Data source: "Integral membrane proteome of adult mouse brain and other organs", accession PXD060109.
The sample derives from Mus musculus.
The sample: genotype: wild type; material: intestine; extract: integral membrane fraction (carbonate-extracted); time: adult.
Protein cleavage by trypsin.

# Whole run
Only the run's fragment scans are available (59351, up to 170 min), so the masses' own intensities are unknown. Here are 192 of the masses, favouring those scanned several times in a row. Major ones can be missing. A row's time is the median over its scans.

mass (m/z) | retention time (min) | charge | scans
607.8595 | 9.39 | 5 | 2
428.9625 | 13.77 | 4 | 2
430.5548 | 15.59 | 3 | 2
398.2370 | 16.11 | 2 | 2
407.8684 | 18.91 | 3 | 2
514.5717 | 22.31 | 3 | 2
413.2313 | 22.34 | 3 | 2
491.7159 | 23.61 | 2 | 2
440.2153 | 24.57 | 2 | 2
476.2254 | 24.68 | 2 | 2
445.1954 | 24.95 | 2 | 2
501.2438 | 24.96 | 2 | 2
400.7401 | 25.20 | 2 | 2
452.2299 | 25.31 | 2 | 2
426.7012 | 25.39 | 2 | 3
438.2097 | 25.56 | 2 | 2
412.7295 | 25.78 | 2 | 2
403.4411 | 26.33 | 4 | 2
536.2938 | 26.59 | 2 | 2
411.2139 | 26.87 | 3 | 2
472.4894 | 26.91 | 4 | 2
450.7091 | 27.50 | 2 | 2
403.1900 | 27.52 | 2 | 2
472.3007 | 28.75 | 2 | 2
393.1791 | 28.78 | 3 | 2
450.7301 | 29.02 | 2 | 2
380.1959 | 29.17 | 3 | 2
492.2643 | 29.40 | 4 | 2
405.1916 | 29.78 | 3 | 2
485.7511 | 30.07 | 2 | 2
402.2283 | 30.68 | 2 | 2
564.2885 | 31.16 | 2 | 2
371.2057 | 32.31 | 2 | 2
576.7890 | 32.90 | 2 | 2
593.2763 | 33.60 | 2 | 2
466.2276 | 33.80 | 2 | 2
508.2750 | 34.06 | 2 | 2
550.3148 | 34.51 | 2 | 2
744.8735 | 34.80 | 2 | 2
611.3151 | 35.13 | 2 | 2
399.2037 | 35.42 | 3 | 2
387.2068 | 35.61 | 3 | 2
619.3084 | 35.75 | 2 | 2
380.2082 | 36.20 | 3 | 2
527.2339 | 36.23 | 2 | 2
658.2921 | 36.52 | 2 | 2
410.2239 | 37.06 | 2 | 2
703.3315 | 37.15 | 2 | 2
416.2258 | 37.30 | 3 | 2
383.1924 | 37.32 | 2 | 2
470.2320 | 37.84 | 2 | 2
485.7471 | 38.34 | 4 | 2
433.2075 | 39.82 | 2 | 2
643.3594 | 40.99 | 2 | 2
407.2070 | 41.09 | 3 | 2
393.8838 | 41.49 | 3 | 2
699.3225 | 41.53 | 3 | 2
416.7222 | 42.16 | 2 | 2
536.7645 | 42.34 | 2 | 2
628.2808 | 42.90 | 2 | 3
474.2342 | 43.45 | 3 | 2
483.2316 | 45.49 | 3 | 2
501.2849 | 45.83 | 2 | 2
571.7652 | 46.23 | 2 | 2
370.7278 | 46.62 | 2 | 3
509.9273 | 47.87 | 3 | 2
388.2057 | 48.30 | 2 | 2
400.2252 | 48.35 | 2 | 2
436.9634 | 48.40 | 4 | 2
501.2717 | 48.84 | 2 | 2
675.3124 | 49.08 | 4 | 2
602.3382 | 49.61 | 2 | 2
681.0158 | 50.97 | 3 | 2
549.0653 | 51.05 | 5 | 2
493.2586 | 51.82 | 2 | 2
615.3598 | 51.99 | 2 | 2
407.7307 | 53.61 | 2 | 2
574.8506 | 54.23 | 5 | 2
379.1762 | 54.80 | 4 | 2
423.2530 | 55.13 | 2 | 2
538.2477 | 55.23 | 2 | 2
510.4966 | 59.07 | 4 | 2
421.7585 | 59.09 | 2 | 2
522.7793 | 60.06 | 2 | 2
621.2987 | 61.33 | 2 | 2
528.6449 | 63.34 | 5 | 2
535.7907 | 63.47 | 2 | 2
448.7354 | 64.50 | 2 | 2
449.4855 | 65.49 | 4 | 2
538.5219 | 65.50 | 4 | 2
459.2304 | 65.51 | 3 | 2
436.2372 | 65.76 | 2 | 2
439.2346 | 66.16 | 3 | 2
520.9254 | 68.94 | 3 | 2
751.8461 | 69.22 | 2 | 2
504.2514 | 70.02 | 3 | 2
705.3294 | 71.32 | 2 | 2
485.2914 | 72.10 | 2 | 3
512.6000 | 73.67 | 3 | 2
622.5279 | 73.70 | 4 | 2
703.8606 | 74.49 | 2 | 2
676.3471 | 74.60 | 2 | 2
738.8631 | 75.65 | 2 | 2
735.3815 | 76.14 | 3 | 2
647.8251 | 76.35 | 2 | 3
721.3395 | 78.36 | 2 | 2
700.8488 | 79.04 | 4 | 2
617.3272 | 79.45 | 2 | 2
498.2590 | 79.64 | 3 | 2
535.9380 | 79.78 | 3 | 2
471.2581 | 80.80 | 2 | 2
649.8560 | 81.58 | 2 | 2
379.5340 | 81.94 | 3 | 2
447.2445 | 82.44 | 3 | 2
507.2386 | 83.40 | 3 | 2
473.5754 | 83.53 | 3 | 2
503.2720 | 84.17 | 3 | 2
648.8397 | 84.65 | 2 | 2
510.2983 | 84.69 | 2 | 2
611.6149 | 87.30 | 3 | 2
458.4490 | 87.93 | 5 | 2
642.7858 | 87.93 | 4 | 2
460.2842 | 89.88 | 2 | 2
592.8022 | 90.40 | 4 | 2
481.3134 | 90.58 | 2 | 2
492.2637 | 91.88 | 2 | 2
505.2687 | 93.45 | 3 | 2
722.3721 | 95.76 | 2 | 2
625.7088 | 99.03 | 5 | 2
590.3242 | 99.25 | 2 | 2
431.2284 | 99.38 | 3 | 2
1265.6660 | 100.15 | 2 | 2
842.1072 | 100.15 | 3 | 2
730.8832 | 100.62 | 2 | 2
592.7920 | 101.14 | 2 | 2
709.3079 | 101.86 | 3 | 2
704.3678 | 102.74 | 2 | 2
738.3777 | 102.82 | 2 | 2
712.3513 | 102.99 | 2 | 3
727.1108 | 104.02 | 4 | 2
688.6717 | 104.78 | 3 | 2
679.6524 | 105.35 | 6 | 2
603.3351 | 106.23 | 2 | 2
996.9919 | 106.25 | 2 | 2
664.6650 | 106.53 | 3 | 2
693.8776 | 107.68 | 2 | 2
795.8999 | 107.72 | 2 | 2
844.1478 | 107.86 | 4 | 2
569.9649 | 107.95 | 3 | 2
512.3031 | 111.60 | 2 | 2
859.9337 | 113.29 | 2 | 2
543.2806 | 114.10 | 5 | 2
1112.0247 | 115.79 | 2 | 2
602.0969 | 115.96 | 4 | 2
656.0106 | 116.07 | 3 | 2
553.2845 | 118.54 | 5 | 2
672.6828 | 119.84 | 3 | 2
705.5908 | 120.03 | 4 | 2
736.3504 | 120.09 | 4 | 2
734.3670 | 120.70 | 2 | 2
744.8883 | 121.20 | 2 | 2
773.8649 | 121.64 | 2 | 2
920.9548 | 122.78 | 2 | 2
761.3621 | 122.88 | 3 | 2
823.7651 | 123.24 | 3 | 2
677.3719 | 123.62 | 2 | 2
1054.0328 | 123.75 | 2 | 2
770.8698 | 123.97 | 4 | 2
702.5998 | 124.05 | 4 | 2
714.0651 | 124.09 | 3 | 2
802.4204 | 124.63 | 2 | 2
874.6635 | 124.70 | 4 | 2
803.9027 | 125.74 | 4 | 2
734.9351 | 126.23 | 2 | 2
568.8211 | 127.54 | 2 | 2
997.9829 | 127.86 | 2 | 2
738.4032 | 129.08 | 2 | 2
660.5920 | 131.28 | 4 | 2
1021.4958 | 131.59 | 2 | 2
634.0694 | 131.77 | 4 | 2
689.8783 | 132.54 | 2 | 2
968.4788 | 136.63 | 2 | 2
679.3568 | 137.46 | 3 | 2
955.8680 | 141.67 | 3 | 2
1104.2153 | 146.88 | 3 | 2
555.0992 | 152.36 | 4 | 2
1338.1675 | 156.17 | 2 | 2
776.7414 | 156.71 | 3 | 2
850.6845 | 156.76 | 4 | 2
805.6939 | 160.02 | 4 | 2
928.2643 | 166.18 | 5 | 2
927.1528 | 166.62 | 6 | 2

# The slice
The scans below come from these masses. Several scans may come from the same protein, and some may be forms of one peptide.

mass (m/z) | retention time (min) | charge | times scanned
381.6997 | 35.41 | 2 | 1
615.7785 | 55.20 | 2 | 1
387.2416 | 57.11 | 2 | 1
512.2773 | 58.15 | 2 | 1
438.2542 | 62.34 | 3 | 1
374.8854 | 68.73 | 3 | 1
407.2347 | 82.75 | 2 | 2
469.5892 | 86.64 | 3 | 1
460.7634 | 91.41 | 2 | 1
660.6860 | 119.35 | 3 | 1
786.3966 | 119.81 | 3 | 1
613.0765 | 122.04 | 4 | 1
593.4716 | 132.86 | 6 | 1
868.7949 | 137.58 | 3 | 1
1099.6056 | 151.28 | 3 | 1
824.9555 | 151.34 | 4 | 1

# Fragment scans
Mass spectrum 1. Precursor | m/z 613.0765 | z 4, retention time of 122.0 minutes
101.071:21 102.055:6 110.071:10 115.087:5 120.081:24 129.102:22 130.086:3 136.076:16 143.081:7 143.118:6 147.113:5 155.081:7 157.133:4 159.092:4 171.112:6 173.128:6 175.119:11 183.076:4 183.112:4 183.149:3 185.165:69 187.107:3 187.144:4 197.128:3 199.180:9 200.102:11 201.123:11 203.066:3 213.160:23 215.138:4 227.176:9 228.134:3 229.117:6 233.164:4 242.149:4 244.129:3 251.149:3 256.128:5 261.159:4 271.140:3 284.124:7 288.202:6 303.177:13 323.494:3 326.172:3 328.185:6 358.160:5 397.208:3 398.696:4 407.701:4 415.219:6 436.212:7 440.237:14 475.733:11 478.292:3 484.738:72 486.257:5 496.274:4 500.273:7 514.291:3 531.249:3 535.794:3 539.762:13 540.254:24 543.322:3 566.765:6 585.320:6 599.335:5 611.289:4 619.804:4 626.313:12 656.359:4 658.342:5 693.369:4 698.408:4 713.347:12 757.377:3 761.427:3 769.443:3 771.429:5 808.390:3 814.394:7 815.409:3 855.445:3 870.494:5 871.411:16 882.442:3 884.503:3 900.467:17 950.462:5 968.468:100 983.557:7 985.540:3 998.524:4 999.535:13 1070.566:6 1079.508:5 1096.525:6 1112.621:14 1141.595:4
Peaks accounted for: y1 (175.119), y3 (303.177), y4 (440.237), y5 (626.313), y6 (713.347), y7 (814.394), y7 2+ (407.701), y8 (871.411), y8 2+ (436.212), y9 (968.468), y9 2+ (484.738), y9 3+ (323.494), y10 (1096.525), y12 2+ (619.804), b2 (213.160), b3 (328.185), b4 (415.219), b5 (514.291), b8 (870.494), b10 (1112.621), y7-H2O 2+ (398.696), y9-H2O (950.462), y9-H2O 2+ (475.733), y10-NH3 (1079.508), y10-H2O 2+ (539.762), y10-NH3 2+ (540.254), y12-NH3 2+ (611.289), b4-H2O (397.208), b5-H2O (496.274), a2 (185.165), int AA-CO (115.087), int AA (143.081), int VA-CO (143.118), int PG (155.081), int VA (171.112), int SV (187.107), int AQ (200.102), int DL-CO (201.123), int DS (203.066), int DL (229.117), int VAA (242.149), int KD (244.129), int PGT (256.128), int AAQ (271.140), int DLE (358.160), int KDLE (486.257), Q immonium (101.071), E immonium (102.055), H immonium (110.071), W immonium (159.092)
Best candidate: LVDSVLKDLEVAAQPGTSWHGAR (very strong)

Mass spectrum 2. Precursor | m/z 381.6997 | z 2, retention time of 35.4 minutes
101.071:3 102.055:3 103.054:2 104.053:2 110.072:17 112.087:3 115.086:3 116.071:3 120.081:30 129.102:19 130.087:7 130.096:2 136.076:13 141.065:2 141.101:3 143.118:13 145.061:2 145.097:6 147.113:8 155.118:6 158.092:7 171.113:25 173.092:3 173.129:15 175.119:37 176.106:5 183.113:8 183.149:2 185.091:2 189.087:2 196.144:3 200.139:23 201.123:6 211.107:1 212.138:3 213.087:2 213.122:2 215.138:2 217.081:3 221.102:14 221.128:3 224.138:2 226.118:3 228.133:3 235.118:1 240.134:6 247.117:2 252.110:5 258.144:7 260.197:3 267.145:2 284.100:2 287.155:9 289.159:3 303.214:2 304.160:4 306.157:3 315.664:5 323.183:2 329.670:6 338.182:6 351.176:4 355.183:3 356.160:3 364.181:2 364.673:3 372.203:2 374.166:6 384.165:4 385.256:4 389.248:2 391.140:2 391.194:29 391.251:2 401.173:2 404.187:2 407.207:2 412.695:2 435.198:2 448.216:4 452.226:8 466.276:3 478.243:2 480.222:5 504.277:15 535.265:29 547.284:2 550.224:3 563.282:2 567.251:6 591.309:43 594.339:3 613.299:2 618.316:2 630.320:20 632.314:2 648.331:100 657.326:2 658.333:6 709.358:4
Peaks accounted for: y1 (175.119), y2 (306.157), y3 (407.207), y4 (478.243), y5 (535.265), b2 (228.133), y1-NH3 (158.092), b2-NH3 (211.107), b3-H2O (267.145), b4-H2O (338.182), a2 (200.139), M immonium (104.053), R-NH3 immonium (112.087)
Best candidate: NLGATMR (strong)

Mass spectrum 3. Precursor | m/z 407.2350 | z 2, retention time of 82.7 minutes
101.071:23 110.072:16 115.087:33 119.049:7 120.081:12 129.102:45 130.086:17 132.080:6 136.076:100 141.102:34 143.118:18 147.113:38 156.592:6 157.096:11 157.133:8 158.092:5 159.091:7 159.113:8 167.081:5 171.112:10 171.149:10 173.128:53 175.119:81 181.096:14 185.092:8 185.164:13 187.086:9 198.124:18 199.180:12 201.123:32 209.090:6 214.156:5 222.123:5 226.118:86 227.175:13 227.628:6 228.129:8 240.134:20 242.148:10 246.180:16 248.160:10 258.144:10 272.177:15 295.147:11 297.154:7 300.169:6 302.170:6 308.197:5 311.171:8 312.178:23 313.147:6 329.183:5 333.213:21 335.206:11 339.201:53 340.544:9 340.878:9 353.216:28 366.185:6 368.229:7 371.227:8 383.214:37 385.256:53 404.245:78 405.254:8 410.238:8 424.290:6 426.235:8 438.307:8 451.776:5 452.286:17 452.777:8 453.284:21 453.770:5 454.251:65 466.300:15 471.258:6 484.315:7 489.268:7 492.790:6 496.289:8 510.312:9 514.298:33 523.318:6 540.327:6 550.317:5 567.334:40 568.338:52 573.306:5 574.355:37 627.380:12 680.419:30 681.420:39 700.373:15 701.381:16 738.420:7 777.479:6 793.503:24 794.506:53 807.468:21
Peaks accounted for: no ion series assigned
Best candidate: unidentified
Part of the spectrum fits: ISPQLLLAAHR, 3+, precursor 406.92. Ions: y1 (175.119), b2 (201.123), y2 (312.178), y3 (383.214), b4 (426.235), y4 (454.251), y5 (567.334), y6 (680.419), y7 (793.503)

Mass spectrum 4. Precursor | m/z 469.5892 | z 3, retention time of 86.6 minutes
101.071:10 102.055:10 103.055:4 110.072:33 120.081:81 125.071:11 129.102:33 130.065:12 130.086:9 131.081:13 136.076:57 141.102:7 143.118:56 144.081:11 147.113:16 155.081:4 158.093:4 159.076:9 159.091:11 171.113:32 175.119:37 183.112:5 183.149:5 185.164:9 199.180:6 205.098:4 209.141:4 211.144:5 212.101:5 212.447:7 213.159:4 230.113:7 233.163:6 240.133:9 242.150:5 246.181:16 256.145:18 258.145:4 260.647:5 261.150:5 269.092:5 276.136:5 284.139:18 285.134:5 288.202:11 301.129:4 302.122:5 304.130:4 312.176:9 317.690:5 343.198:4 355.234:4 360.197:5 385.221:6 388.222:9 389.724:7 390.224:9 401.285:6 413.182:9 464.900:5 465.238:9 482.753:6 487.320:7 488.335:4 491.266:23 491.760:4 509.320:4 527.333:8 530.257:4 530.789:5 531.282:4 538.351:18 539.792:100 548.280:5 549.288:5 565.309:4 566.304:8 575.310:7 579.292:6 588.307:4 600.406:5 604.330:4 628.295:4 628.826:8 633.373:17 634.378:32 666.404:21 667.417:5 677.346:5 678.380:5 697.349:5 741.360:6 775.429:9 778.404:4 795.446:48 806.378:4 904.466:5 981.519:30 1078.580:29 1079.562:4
Peaks accounted for: y1 (175.119), y2 (288.202), y3 (401.285), y4 (538.351), y5 (666.404), y6 (795.446), y7 (981.519), y7 2+ (491.266), y8 (1078.580), y8 2+ (539.792), y9 2+ (575.310), b2 (171.113), b3 (258.145), b7 (741.360), y1-NH3 (158.093), y7-NH3 2+ (482.753), y8-H2O 2+ (530.789), y8-NH3 2+ (531.282), y9-H2O 2+ (566.304), b3-H2O (240.133), a2 (143.118), int AS-CO (131.081), int AS (159.076), int ASA-H2O (212.101), int ASA (230.113), int PW-CO (256.145), int PW (284.139), int PWE (413.182), Q immonium (101.071), E immonium (102.055), H immonium (110.072), W immonium (159.091)
Best candidate: VASAPWEQHLLR (very strong)

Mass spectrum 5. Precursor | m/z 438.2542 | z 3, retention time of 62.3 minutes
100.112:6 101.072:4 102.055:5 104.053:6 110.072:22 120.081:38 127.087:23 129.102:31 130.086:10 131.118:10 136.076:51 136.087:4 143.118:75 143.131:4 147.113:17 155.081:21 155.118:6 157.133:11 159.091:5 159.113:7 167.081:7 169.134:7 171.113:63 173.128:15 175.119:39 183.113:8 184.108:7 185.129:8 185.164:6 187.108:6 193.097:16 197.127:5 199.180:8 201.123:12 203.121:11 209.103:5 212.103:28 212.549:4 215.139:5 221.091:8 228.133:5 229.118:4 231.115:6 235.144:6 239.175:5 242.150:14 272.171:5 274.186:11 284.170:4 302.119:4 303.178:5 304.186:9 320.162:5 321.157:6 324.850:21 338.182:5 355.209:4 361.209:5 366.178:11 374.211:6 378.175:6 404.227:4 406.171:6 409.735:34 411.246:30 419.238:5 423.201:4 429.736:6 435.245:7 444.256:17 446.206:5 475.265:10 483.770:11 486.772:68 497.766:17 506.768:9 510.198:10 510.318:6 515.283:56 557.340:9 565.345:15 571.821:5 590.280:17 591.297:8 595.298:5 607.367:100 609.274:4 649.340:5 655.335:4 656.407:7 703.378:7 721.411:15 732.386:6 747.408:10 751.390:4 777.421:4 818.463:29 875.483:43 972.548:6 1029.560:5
Peaks accounted for: y1 (175.119), y2 (274.186), y3 (411.246), y4 (510.318), y5 (607.367), y5 2+ (304.186), y6 (721.411), y6 2+ (361.209), y7 (818.463), y7 2+ (409.735), y8 (875.483), y9 2+ (486.772), y10 (1029.560), y10 2+ (515.283), y11 2+ (571.821), b2 (171.113), y8-NH3 2+ (429.736), y10-NH3 2+ (506.768), a2 (143.118), int GP-CO (127.087), int GP (155.081), int AL-CO (157.133), int PV-CO (169.134), int PN-CO (184.108), int AL (185.129), int PV (197.127), int PN (212.103), int ALG (242.150), int PGPN (366.178), H immonium (110.072)
Best candidate: VALGPGPNPVHVR (very strong)

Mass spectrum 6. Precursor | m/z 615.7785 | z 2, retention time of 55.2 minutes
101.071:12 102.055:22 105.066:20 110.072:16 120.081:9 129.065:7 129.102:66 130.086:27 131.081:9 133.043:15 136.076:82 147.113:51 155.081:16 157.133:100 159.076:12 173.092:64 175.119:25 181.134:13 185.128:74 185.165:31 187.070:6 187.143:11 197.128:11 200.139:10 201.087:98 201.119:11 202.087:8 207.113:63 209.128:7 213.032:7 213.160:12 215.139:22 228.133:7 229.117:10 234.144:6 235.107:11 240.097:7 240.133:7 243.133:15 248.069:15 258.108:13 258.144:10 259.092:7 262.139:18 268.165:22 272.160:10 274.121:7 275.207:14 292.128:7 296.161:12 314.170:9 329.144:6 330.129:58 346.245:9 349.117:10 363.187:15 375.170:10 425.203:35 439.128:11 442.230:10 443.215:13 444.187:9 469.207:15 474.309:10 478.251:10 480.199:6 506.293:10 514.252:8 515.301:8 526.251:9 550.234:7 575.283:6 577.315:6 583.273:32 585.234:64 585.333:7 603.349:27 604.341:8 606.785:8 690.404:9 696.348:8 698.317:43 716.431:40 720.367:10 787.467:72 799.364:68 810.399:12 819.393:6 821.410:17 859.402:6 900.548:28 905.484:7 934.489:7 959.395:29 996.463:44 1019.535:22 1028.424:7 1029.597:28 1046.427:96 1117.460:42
Peaks accounted for: y1 (147.113), y2 (262.139), y3 (425.203), y4 (585.234), y5 (698.317), y6 (799.364), y7 (959.395), y7 2+ (480.199), y8 (1046.427), y9 (1117.460), b2 (185.128), b3 (272.160), y1-H2O (129.102), y1-NH3 (130.086), y8-H2O (1028.424), y9-H2O 2+ (550.234), a2 (157.133), int SC(cam)T (349.117), int C(cam)TL (375.170), int C(cam)YD (439.128), C(cam) immonium (133.043), Y immonium (136.076)
Best candidate: LASC(cam)TLC(cam)YDK (very strong)
Probably mixed in: LVNSQLVTTEK, 2+, precursor 616.35. Ions: b2 (213.160), y4 (478.251), y5 (577.315), y6 (690.404), y9 (1019.535)

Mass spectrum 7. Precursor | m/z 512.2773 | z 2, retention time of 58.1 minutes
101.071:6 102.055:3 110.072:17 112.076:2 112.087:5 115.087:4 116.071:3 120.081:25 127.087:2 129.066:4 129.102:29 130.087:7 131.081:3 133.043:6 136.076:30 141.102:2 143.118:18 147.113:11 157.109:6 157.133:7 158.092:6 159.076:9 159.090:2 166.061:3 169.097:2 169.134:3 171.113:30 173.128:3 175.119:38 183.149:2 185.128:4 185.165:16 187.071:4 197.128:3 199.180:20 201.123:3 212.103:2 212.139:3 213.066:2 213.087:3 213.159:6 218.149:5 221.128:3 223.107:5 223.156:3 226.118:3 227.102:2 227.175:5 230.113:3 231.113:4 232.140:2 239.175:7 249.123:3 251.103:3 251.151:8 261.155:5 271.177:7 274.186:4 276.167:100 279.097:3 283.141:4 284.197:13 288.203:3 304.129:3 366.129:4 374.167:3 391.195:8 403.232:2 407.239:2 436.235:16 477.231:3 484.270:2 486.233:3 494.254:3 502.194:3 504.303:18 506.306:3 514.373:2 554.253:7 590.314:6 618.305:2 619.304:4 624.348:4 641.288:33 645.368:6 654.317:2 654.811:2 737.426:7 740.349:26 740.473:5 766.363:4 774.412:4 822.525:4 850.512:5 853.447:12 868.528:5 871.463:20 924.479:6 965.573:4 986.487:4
Peaks accounted for: y1 (175.119), y2 (276.167), y3 (391.195), y4 (554.253), y5 (641.288), y7 (853.447), y8 (924.479), b2 (171.113), b3 (284.197), y1-H2O (157.109), y1-NH3 (158.092), y3-NH3 (374.167), a2 (143.118), int AI-CO (157.133), int AI (185.128), int IV-CO (185.165), int IV (213.159), int SY-CO (223.107), int SY (251.103), int YN(deam) (279.097), int SYN(deam) (366.129), R-NH3 immonium (112.087), Y immonium (136.076)
Best candidate: VAIVSYN(deam)TR (very strong)

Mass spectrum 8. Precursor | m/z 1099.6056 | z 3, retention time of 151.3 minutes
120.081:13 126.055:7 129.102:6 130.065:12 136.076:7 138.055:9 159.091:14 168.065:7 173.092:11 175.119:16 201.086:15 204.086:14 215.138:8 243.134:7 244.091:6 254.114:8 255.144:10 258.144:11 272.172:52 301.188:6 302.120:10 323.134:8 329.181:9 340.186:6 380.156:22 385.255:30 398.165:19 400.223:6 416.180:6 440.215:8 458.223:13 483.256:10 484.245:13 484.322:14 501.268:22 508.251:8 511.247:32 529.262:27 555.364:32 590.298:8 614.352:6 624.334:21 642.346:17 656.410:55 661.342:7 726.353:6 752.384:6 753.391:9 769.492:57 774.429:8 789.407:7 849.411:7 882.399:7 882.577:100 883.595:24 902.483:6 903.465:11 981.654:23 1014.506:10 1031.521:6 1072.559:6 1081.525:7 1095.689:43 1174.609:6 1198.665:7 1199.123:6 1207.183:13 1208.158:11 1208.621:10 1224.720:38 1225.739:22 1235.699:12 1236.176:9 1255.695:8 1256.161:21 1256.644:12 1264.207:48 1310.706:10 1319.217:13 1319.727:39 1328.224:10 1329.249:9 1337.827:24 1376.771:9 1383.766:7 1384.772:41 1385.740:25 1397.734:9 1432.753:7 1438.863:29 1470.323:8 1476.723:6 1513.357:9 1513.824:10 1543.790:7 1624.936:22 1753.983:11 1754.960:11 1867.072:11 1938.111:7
Peaks accounted for: y1 (175.119), y2 (272.172), y3 (385.255), y4 (484.322), y5 (555.364), y6 (656.410), y7 (769.492), y8 (882.577), y9 (981.654), y10 (1095.689), y11 (1224.720), y12 (1337.827), y13 (1438.863), y14 (1624.936), y15 (1753.983), y16 (1867.072), y17 (1938.111), y22 2+ (1207.183), y23 2+ (1235.699), y24 2+ (1264.207), y25 2+ (1328.224), y26 2+ (1384.772), y29 2+ (1513.357), b2 (201.086), b5 (416.180), b6 (529.262), b7 (642.346), y2-NH3 (255.144), y22-NH3 2+ (1198.665), y24-NH3 2+ (1255.695), y25-H2O 2+ (1319.217), y25-NH3 2+ (1319.727), b3-H2O (254.114), b5-H2O (398.165), b6-H2O (511.247), b7-H2O (624.334), b8-H2O (752.384), b24-H2O 2+ (1199.123), b25-NH3 2+ (1256.161), a2 (173.092), a6 (501.268), a7 (614.352), int TL (215.138), int LE (243.134), int EN (244.091), int SGL (258.144), int ASGL (329.181), int TLEN (458.223), W immonium (159.091)
Best candidate: EAASGLLQGGPALGHALEWTLENVLLTAVLPR (very strong)

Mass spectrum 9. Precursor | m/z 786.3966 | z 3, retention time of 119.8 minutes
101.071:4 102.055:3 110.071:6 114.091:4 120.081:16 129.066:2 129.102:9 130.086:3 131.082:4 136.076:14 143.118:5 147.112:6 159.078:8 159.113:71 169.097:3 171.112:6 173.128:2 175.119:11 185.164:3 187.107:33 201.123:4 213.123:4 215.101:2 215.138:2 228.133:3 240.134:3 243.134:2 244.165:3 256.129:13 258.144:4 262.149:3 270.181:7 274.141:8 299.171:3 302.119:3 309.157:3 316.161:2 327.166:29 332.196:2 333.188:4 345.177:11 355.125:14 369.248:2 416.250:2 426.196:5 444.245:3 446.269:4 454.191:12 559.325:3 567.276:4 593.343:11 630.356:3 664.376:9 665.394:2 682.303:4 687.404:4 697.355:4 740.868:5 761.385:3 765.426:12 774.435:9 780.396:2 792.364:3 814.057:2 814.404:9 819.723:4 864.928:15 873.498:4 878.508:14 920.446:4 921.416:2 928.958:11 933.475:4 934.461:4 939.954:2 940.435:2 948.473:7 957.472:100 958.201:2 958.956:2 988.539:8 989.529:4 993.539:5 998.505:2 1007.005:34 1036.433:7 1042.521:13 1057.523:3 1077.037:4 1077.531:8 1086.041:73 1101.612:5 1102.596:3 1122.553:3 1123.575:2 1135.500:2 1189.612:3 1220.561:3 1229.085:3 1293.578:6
Peaks accounted for: y1 (175.119), y2 (262.149), y3 (333.188), y4 (446.269), y5 (593.343), y6 (664.376), y7 (765.426), y8 (878.508), y9 (993.539), y12 2+ (697.355), y13 2+ (740.868), y14 2+ (814.404), y15 2+ (864.928), y16 2+ (928.958), y17 2+ (957.472), y18 2+ (1007.005), y19 2+ (1042.521), y20 2+ (1086.041), b2 (187.107), b3 (274.141), b4 (345.177), b5 (444.245), y3-NH3 (316.161), y16-NH3 2+ (920.446), y17-H2O 2+ (948.473), y20-H2O 2+ (1077.037), y20-NH3 2+ (1077.531), b2-H2O (169.097), b3-H2O (256.129), b4-H2O (327.166), a2 (159.113), a5 (416.250), prec-H2O 3+ (780.396), int AV-CO (143.118), int AV (171.112), int LT (215.138), int AVG (228.133), int VSA-H2O (240.134), int VSA (258.144), int AFL (332.196), Q immonium (101.071), E immonium (102.055), F immonium (120.081)
Best candidate: SVSAVGQTFSRDEDLTAFLASR (very strong)

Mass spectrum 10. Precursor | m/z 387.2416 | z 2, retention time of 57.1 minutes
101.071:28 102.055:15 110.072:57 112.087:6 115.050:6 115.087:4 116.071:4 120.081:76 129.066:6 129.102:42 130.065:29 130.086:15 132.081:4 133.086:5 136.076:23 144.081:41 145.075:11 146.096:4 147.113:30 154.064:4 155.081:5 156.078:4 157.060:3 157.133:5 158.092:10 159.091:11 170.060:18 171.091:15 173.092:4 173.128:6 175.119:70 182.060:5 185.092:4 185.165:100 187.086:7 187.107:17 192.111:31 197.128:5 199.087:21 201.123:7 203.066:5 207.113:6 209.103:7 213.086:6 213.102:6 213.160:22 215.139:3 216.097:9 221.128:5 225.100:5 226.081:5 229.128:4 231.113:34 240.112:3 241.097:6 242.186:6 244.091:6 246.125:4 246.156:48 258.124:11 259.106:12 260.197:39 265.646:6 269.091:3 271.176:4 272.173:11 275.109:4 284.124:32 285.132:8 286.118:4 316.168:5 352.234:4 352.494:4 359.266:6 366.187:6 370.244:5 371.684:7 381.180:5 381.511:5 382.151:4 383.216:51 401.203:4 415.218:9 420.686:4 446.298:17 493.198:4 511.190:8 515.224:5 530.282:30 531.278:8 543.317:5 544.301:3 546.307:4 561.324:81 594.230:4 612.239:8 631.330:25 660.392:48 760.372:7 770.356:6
Peaks accounted for: y1 (147.113), y2 (260.197), y3 (359.266), y4 (446.298), y5 (561.324), y6 (660.392), b2 (213.160), b4 (415.218), y1-H2O (129.102), y1-NH3 (130.086), y2-H2O (242.186), y4-NH3 2+ (215.139), y5-H2O (543.317), y5-NH3 (544.301), a2 (185.165), int VDSV (401.203)
Best candidate: LVDSVLK (very strong)

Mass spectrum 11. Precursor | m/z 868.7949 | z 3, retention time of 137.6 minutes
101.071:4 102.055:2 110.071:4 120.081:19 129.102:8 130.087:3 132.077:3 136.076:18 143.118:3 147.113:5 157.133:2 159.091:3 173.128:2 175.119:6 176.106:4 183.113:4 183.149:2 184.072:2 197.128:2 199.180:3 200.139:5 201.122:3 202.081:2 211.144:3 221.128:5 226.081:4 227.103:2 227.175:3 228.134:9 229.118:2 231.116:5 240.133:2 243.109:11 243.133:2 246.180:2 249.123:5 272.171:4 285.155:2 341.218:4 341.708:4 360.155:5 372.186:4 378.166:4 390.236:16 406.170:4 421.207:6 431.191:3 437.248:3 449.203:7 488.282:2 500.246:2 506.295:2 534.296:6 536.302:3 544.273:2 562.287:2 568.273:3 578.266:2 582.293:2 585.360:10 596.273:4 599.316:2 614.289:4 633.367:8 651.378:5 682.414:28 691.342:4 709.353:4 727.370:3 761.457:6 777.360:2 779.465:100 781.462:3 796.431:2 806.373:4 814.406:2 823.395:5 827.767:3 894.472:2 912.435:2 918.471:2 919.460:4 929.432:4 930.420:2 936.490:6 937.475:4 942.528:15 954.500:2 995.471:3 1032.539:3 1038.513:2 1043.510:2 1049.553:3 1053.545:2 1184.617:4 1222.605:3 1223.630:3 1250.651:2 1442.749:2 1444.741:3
Peaks accounted for: y1 (147.113), y2 (246.180), y5 (585.360), y6 (682.414), y6 2+ (341.708), y7 (779.465), y7 2+ (390.236), y8 (942.528), y10 (1184.617), b2 (249.123), b3 (378.166), b4 (449.203), b5 (596.273), b6 (709.353), b7 (823.395), b8 (936.490), b9 (1049.553), b11 (1250.651), y1-H2O (129.102), y1-NH3 (130.087), y7-H2O (761.457), y9-NH3 (1053.545), b2-H2O (231.116), b3-H2O (360.155), b4-H2O (431.191), b5-H2O (578.266), b6-H2O (691.342), b7-NH3 (806.373), b8-H2O (918.471), b8-NH3 (919.460), b9-NH3 (1032.539), a2 (221.128), a4 (421.207), a5 (568.273), int NS-H2O (184.072), int LL-CO (199.180), int LN-CO (200.139), int NS (202.081), int PE (227.103), int LL (227.175), int LN (228.134), int NQ (243.109), int EL (243.133), int GIN (285.155), int LNL (341.218), int LNSG (372.186), int NQY (406.170), Q immonium (101.071), E immonium (102.055), F immonium (120.081), Y immonium (136.076)
Best candidate: FTEAFLNLLNSGINQYPPPELVK (very strong)

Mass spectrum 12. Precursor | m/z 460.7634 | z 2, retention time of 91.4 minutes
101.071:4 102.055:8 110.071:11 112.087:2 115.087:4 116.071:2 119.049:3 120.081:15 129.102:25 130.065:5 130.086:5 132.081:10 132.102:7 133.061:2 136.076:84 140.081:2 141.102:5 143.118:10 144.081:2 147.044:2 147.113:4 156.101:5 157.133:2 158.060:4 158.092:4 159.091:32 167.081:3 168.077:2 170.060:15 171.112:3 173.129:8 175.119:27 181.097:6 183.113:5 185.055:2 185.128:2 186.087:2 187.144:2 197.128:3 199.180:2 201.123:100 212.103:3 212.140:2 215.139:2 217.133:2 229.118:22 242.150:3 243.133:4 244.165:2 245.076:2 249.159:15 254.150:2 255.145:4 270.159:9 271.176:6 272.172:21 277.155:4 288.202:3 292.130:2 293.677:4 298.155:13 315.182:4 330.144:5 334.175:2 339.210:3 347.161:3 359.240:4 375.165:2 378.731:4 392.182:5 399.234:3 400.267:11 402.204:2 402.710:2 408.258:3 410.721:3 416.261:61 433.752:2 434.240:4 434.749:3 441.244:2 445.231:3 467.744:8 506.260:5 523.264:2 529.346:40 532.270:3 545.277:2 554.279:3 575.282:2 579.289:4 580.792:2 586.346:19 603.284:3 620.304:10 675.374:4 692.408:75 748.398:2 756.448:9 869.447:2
Peaks accounted for: y1 (175.119), y2 (288.202), y3 (359.240), y4 (416.261), y5 (529.346), y6 (692.408), b2 (229.118), b3 (392.182), y1-NH3 (158.092), y2-NH3 (271.176), y4-NH3 (399.234), a2 (201.123), int LG-CO (143.118), int AL-CO (157.133), int LG (171.112), int AL (185.128), int LGA (242.150), int IY-CO (249.159), int IY (277.155), int YLG (334.175), R-NH3 immonium (112.087), Y immonium (136.076)
Best candidate: DIYLGALR (very strong)

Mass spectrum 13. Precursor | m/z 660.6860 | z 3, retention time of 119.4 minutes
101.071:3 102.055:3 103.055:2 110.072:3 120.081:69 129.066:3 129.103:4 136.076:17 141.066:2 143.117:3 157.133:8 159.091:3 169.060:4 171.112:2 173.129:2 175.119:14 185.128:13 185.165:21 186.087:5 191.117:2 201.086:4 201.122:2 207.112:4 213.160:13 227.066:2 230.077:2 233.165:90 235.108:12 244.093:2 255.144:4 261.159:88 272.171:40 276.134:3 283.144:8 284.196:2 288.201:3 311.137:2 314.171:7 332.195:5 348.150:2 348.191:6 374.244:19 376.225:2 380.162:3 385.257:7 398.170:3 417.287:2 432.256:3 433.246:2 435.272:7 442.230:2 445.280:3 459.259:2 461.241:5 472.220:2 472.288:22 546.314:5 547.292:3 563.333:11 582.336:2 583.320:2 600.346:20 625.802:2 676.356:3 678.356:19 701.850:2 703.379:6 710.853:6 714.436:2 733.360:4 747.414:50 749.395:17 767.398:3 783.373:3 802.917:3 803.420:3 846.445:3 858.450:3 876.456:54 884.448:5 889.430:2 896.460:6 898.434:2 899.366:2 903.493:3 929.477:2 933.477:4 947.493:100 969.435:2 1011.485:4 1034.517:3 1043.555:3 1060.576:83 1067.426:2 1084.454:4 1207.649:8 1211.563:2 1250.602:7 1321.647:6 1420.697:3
Peaks accounted for: y3 (432.256), y5 (733.360), y6 (846.445), y7 (933.477), y8 (1034.517), y10 (1250.602), y10 2+ (625.802), y11 (1321.647), y12 (1420.697), y12 2+ (710.853), y13 2+ (767.398), y14 2+ (802.917), y15 2+ (884.448), b2 (213.160), b3 (376.225), y1-H2O (129.103), y12-H2O 2+ (701.850), a2 (185.165), E immonium (102.055), Y immonium (136.076), W immonium (159.091), y14 2+ isotope (803.420)
Best candidate: VLYAIVASETSIWDREK (strong)

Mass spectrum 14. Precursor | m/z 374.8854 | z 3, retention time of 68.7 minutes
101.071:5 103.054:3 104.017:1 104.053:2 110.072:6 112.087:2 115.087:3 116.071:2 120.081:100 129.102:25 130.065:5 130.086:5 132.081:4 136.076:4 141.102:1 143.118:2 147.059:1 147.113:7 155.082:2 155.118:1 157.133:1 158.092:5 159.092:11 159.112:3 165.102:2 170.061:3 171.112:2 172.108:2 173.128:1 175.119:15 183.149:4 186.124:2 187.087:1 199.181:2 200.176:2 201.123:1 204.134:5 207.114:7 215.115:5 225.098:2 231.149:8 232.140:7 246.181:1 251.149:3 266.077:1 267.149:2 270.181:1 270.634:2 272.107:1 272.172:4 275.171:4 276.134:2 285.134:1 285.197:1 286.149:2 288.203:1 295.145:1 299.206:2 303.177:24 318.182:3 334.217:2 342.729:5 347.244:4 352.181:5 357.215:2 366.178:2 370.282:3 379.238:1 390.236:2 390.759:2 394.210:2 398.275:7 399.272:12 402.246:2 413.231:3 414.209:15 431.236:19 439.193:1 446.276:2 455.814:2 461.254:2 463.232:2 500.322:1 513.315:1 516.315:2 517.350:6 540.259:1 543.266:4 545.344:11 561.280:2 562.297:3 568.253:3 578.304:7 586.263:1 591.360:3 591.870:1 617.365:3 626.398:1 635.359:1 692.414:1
Peaks accounted for: y1 (175.119), y2 (232.140), y3 (303.177), y4 (431.236), y5 (578.304), b3 (299.206), b4 (398.275), b5 (545.344), b6 (692.414), y1-NH3 (158.092), y2-NH3 (215.115), y3-NH3 (286.149), y4-NH3 (414.209), y5-NH3 (561.280), b3-H2O 2+ (141.102), a2 (200.176), a4 (370.282), a5 (517.350), int VA-CO (143.118), int VA (171.112), int FF-CO (267.149), int VAV (270.181), int FQ (276.134), int FF (295.145), int AVF (318.182), int VFF (394.210), Q immonium (101.071), R-NH3 immonium (112.087), F immonium (120.081)
Best candidate: KVAVFFQAGR (very strong)

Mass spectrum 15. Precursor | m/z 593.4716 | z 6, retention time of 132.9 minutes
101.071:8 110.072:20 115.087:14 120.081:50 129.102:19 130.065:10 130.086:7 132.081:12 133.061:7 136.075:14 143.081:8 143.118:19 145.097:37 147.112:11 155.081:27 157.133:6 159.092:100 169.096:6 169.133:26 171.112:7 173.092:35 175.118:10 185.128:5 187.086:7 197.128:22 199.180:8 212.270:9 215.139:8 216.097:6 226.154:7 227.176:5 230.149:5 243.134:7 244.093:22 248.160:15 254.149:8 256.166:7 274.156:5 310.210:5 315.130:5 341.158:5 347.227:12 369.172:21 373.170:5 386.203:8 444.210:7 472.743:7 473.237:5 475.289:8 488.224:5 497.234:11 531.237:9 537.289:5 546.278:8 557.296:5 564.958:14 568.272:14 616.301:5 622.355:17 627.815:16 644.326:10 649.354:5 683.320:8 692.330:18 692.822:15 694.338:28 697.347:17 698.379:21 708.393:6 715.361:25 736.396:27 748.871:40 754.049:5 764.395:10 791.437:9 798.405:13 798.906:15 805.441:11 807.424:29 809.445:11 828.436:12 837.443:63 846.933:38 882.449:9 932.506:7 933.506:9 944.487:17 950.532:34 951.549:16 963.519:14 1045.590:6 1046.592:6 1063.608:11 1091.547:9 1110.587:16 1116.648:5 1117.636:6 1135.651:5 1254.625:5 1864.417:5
Peaks accounted for: y1 (175.118), y6 (694.338), y7 (807.424), y8 (944.487), y8 2+ (472.743), y9 (1091.547), y9 2+ (546.278), y10 (1254.625), y10 2+ (627.815), y11 2+ (692.330), y12 2+ (748.871), y13 2+ (798.405), y14 2+ (846.933), y14 3+ (564.958), y15 2+ (882.449), y20 3+ (754.049), b2 (143.081), b3 (256.166), b7 (708.393), b8 (809.445), b10 (963.519), b11 (1110.587), y11-H2O 2+ (683.320), b8-H2O (791.437), a2 (115.087), int PGV (254.149), int PVL (310.210), int DQA (315.130), int WPG (341.158), int PGVDQ (497.234), int PGVDQA (568.272), Q immonium (101.071), H immonium (110.072), F immonium (120.081), Y immonium (136.075), W immonium (159.092), y13 2+ isotope (798.906)
Best candidate: AALLTHTTPGFWPGVDQAPVLEYFHLTSHGHR (very strong)

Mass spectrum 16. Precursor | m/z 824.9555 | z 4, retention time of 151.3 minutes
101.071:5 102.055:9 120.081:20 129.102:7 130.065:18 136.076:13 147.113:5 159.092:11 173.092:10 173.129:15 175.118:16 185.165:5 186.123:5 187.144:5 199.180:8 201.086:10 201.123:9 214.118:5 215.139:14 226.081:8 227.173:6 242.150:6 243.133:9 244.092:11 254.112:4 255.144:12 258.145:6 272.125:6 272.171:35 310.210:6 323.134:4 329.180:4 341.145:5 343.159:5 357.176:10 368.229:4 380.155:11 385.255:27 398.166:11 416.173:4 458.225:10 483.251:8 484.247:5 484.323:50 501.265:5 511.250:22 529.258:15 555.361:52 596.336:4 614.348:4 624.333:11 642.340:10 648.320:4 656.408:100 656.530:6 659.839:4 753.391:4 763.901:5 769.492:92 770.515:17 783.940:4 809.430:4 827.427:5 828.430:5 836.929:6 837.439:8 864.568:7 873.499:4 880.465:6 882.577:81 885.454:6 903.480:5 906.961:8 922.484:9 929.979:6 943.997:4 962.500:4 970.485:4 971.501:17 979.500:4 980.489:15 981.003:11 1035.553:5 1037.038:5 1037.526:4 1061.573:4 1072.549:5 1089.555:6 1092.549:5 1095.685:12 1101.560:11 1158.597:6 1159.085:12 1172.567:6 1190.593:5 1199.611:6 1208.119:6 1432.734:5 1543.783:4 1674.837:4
Same neutral mass as scan 8, at another charge and at about the same time. The peaks in common include scan 8's y2, y3, y4, y5, y6, y7, y8 and y10.
Peaks accounted for: y1 (175.118), y2 (272.171), y3 (385.255), y4 (484.323), y5 (555.361), y6 (656.408), y7 (769.492), y8 (882.577), y10 (1095.685), b2 (201.086), b3 (272.125), b5 (416.173), b6 (529.258), b7 (642.340), b9 (827.427), b18 2+ (836.929), b19 2+ (929.979), b20 2+ (980.489), b21 2+ (1037.038), b22 2+ (1101.560), b23 2+ (1158.597), b24 2+ (1208.119), y2-NH3 (255.144), y3-NH3 (368.229), y8-H2O (864.568), b3-H2O (254.112), b4-H2O (341.145), b5-H2O (398.166), b6-H2O (511.250), b7-H2O (624.333), b17-NH3 2+ (763.901), b18-NH3 2+ (828.430), b20-H2O 2+ (971.501), b22-H2O 2+ (1092.549), b24-NH3 2+ (1199.611), a1 (102.055), a2 (173.092), a6 (501.265), a7 (614.348), int NV-CO (186.123), int TL-CO (187.144), int LL-CO (199.180), int NV (214.118), int TL (215.139), int EN-H2O (226.081), int LL (227.173), int LQ (242.150), int LE (243.133), int EN (244.092), int SGL (258.145), int VLP (310.210), int ASGL (329.180), int ENV (343.159), int LEN (357.176), int TLEN (458.225), Q immonium (101.071), W immonium (159.092)
Best candidate: EAASGLLQGGPALGHALEWTLENVLLTAVLPR (very strong)

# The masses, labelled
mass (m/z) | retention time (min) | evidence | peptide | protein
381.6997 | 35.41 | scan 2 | NLGATMR | Col6a4
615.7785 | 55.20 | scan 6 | LASC(cam)TLC(cam)YDK | Col6a4
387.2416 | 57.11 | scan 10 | LVDSVLK | Col6a4
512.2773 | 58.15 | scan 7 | VAIVSYN(deam)TR | Col6a4
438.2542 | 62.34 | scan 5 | VALGPGPNPVHVR | Amn
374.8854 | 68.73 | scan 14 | KVAVFFQAGR | Col6a4
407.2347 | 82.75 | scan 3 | unassigned | -
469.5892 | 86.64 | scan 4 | VASAPWEQHLLR | Col6a4
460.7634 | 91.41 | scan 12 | DIYLGALR | Col6a4
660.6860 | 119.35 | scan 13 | VLYAIVASETSIWDREK | Col6a4
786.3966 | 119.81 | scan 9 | SVSAVGQTFSRDEDLTAFLASR | Amn
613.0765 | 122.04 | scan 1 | LVDSVLKDLEVAAQPGTSWHGAR | Col6a4
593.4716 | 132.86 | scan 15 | AALLTHTTPGFWPGVDQAPVLEYFHLTSHGHR | Col6a4
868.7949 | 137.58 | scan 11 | FTEAFLNLLNSGINQYPPPELVK | Col6a4
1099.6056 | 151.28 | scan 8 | EAASGLLQGGPALGHALEWTLENVLLTAVLPR | Col6a4
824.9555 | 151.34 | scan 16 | EAASGLLQGGPALGHALEWTLENVLLTAVLPR | Col6a4

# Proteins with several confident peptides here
- Scans 1, 2, 4, 6, 7, 8, 10, 11, 12, 13, 14, 15 and 16: 12 peptides of Collagen alpha-4(VI) chain (Col6a4, A2AX52). These scans cover residues 1819-1827, 1860-1866, 1884-1893, 1953-1962, 1996-2058, 2067-2098, 2102-2118, 2153-2164 and 2179-2201 of its 2309 residues.
- Scans 5 and 9: 2 peptides of Protein amnionless (Amn, Q99JB7). These scans cover residues 152-186 of its 458 residues.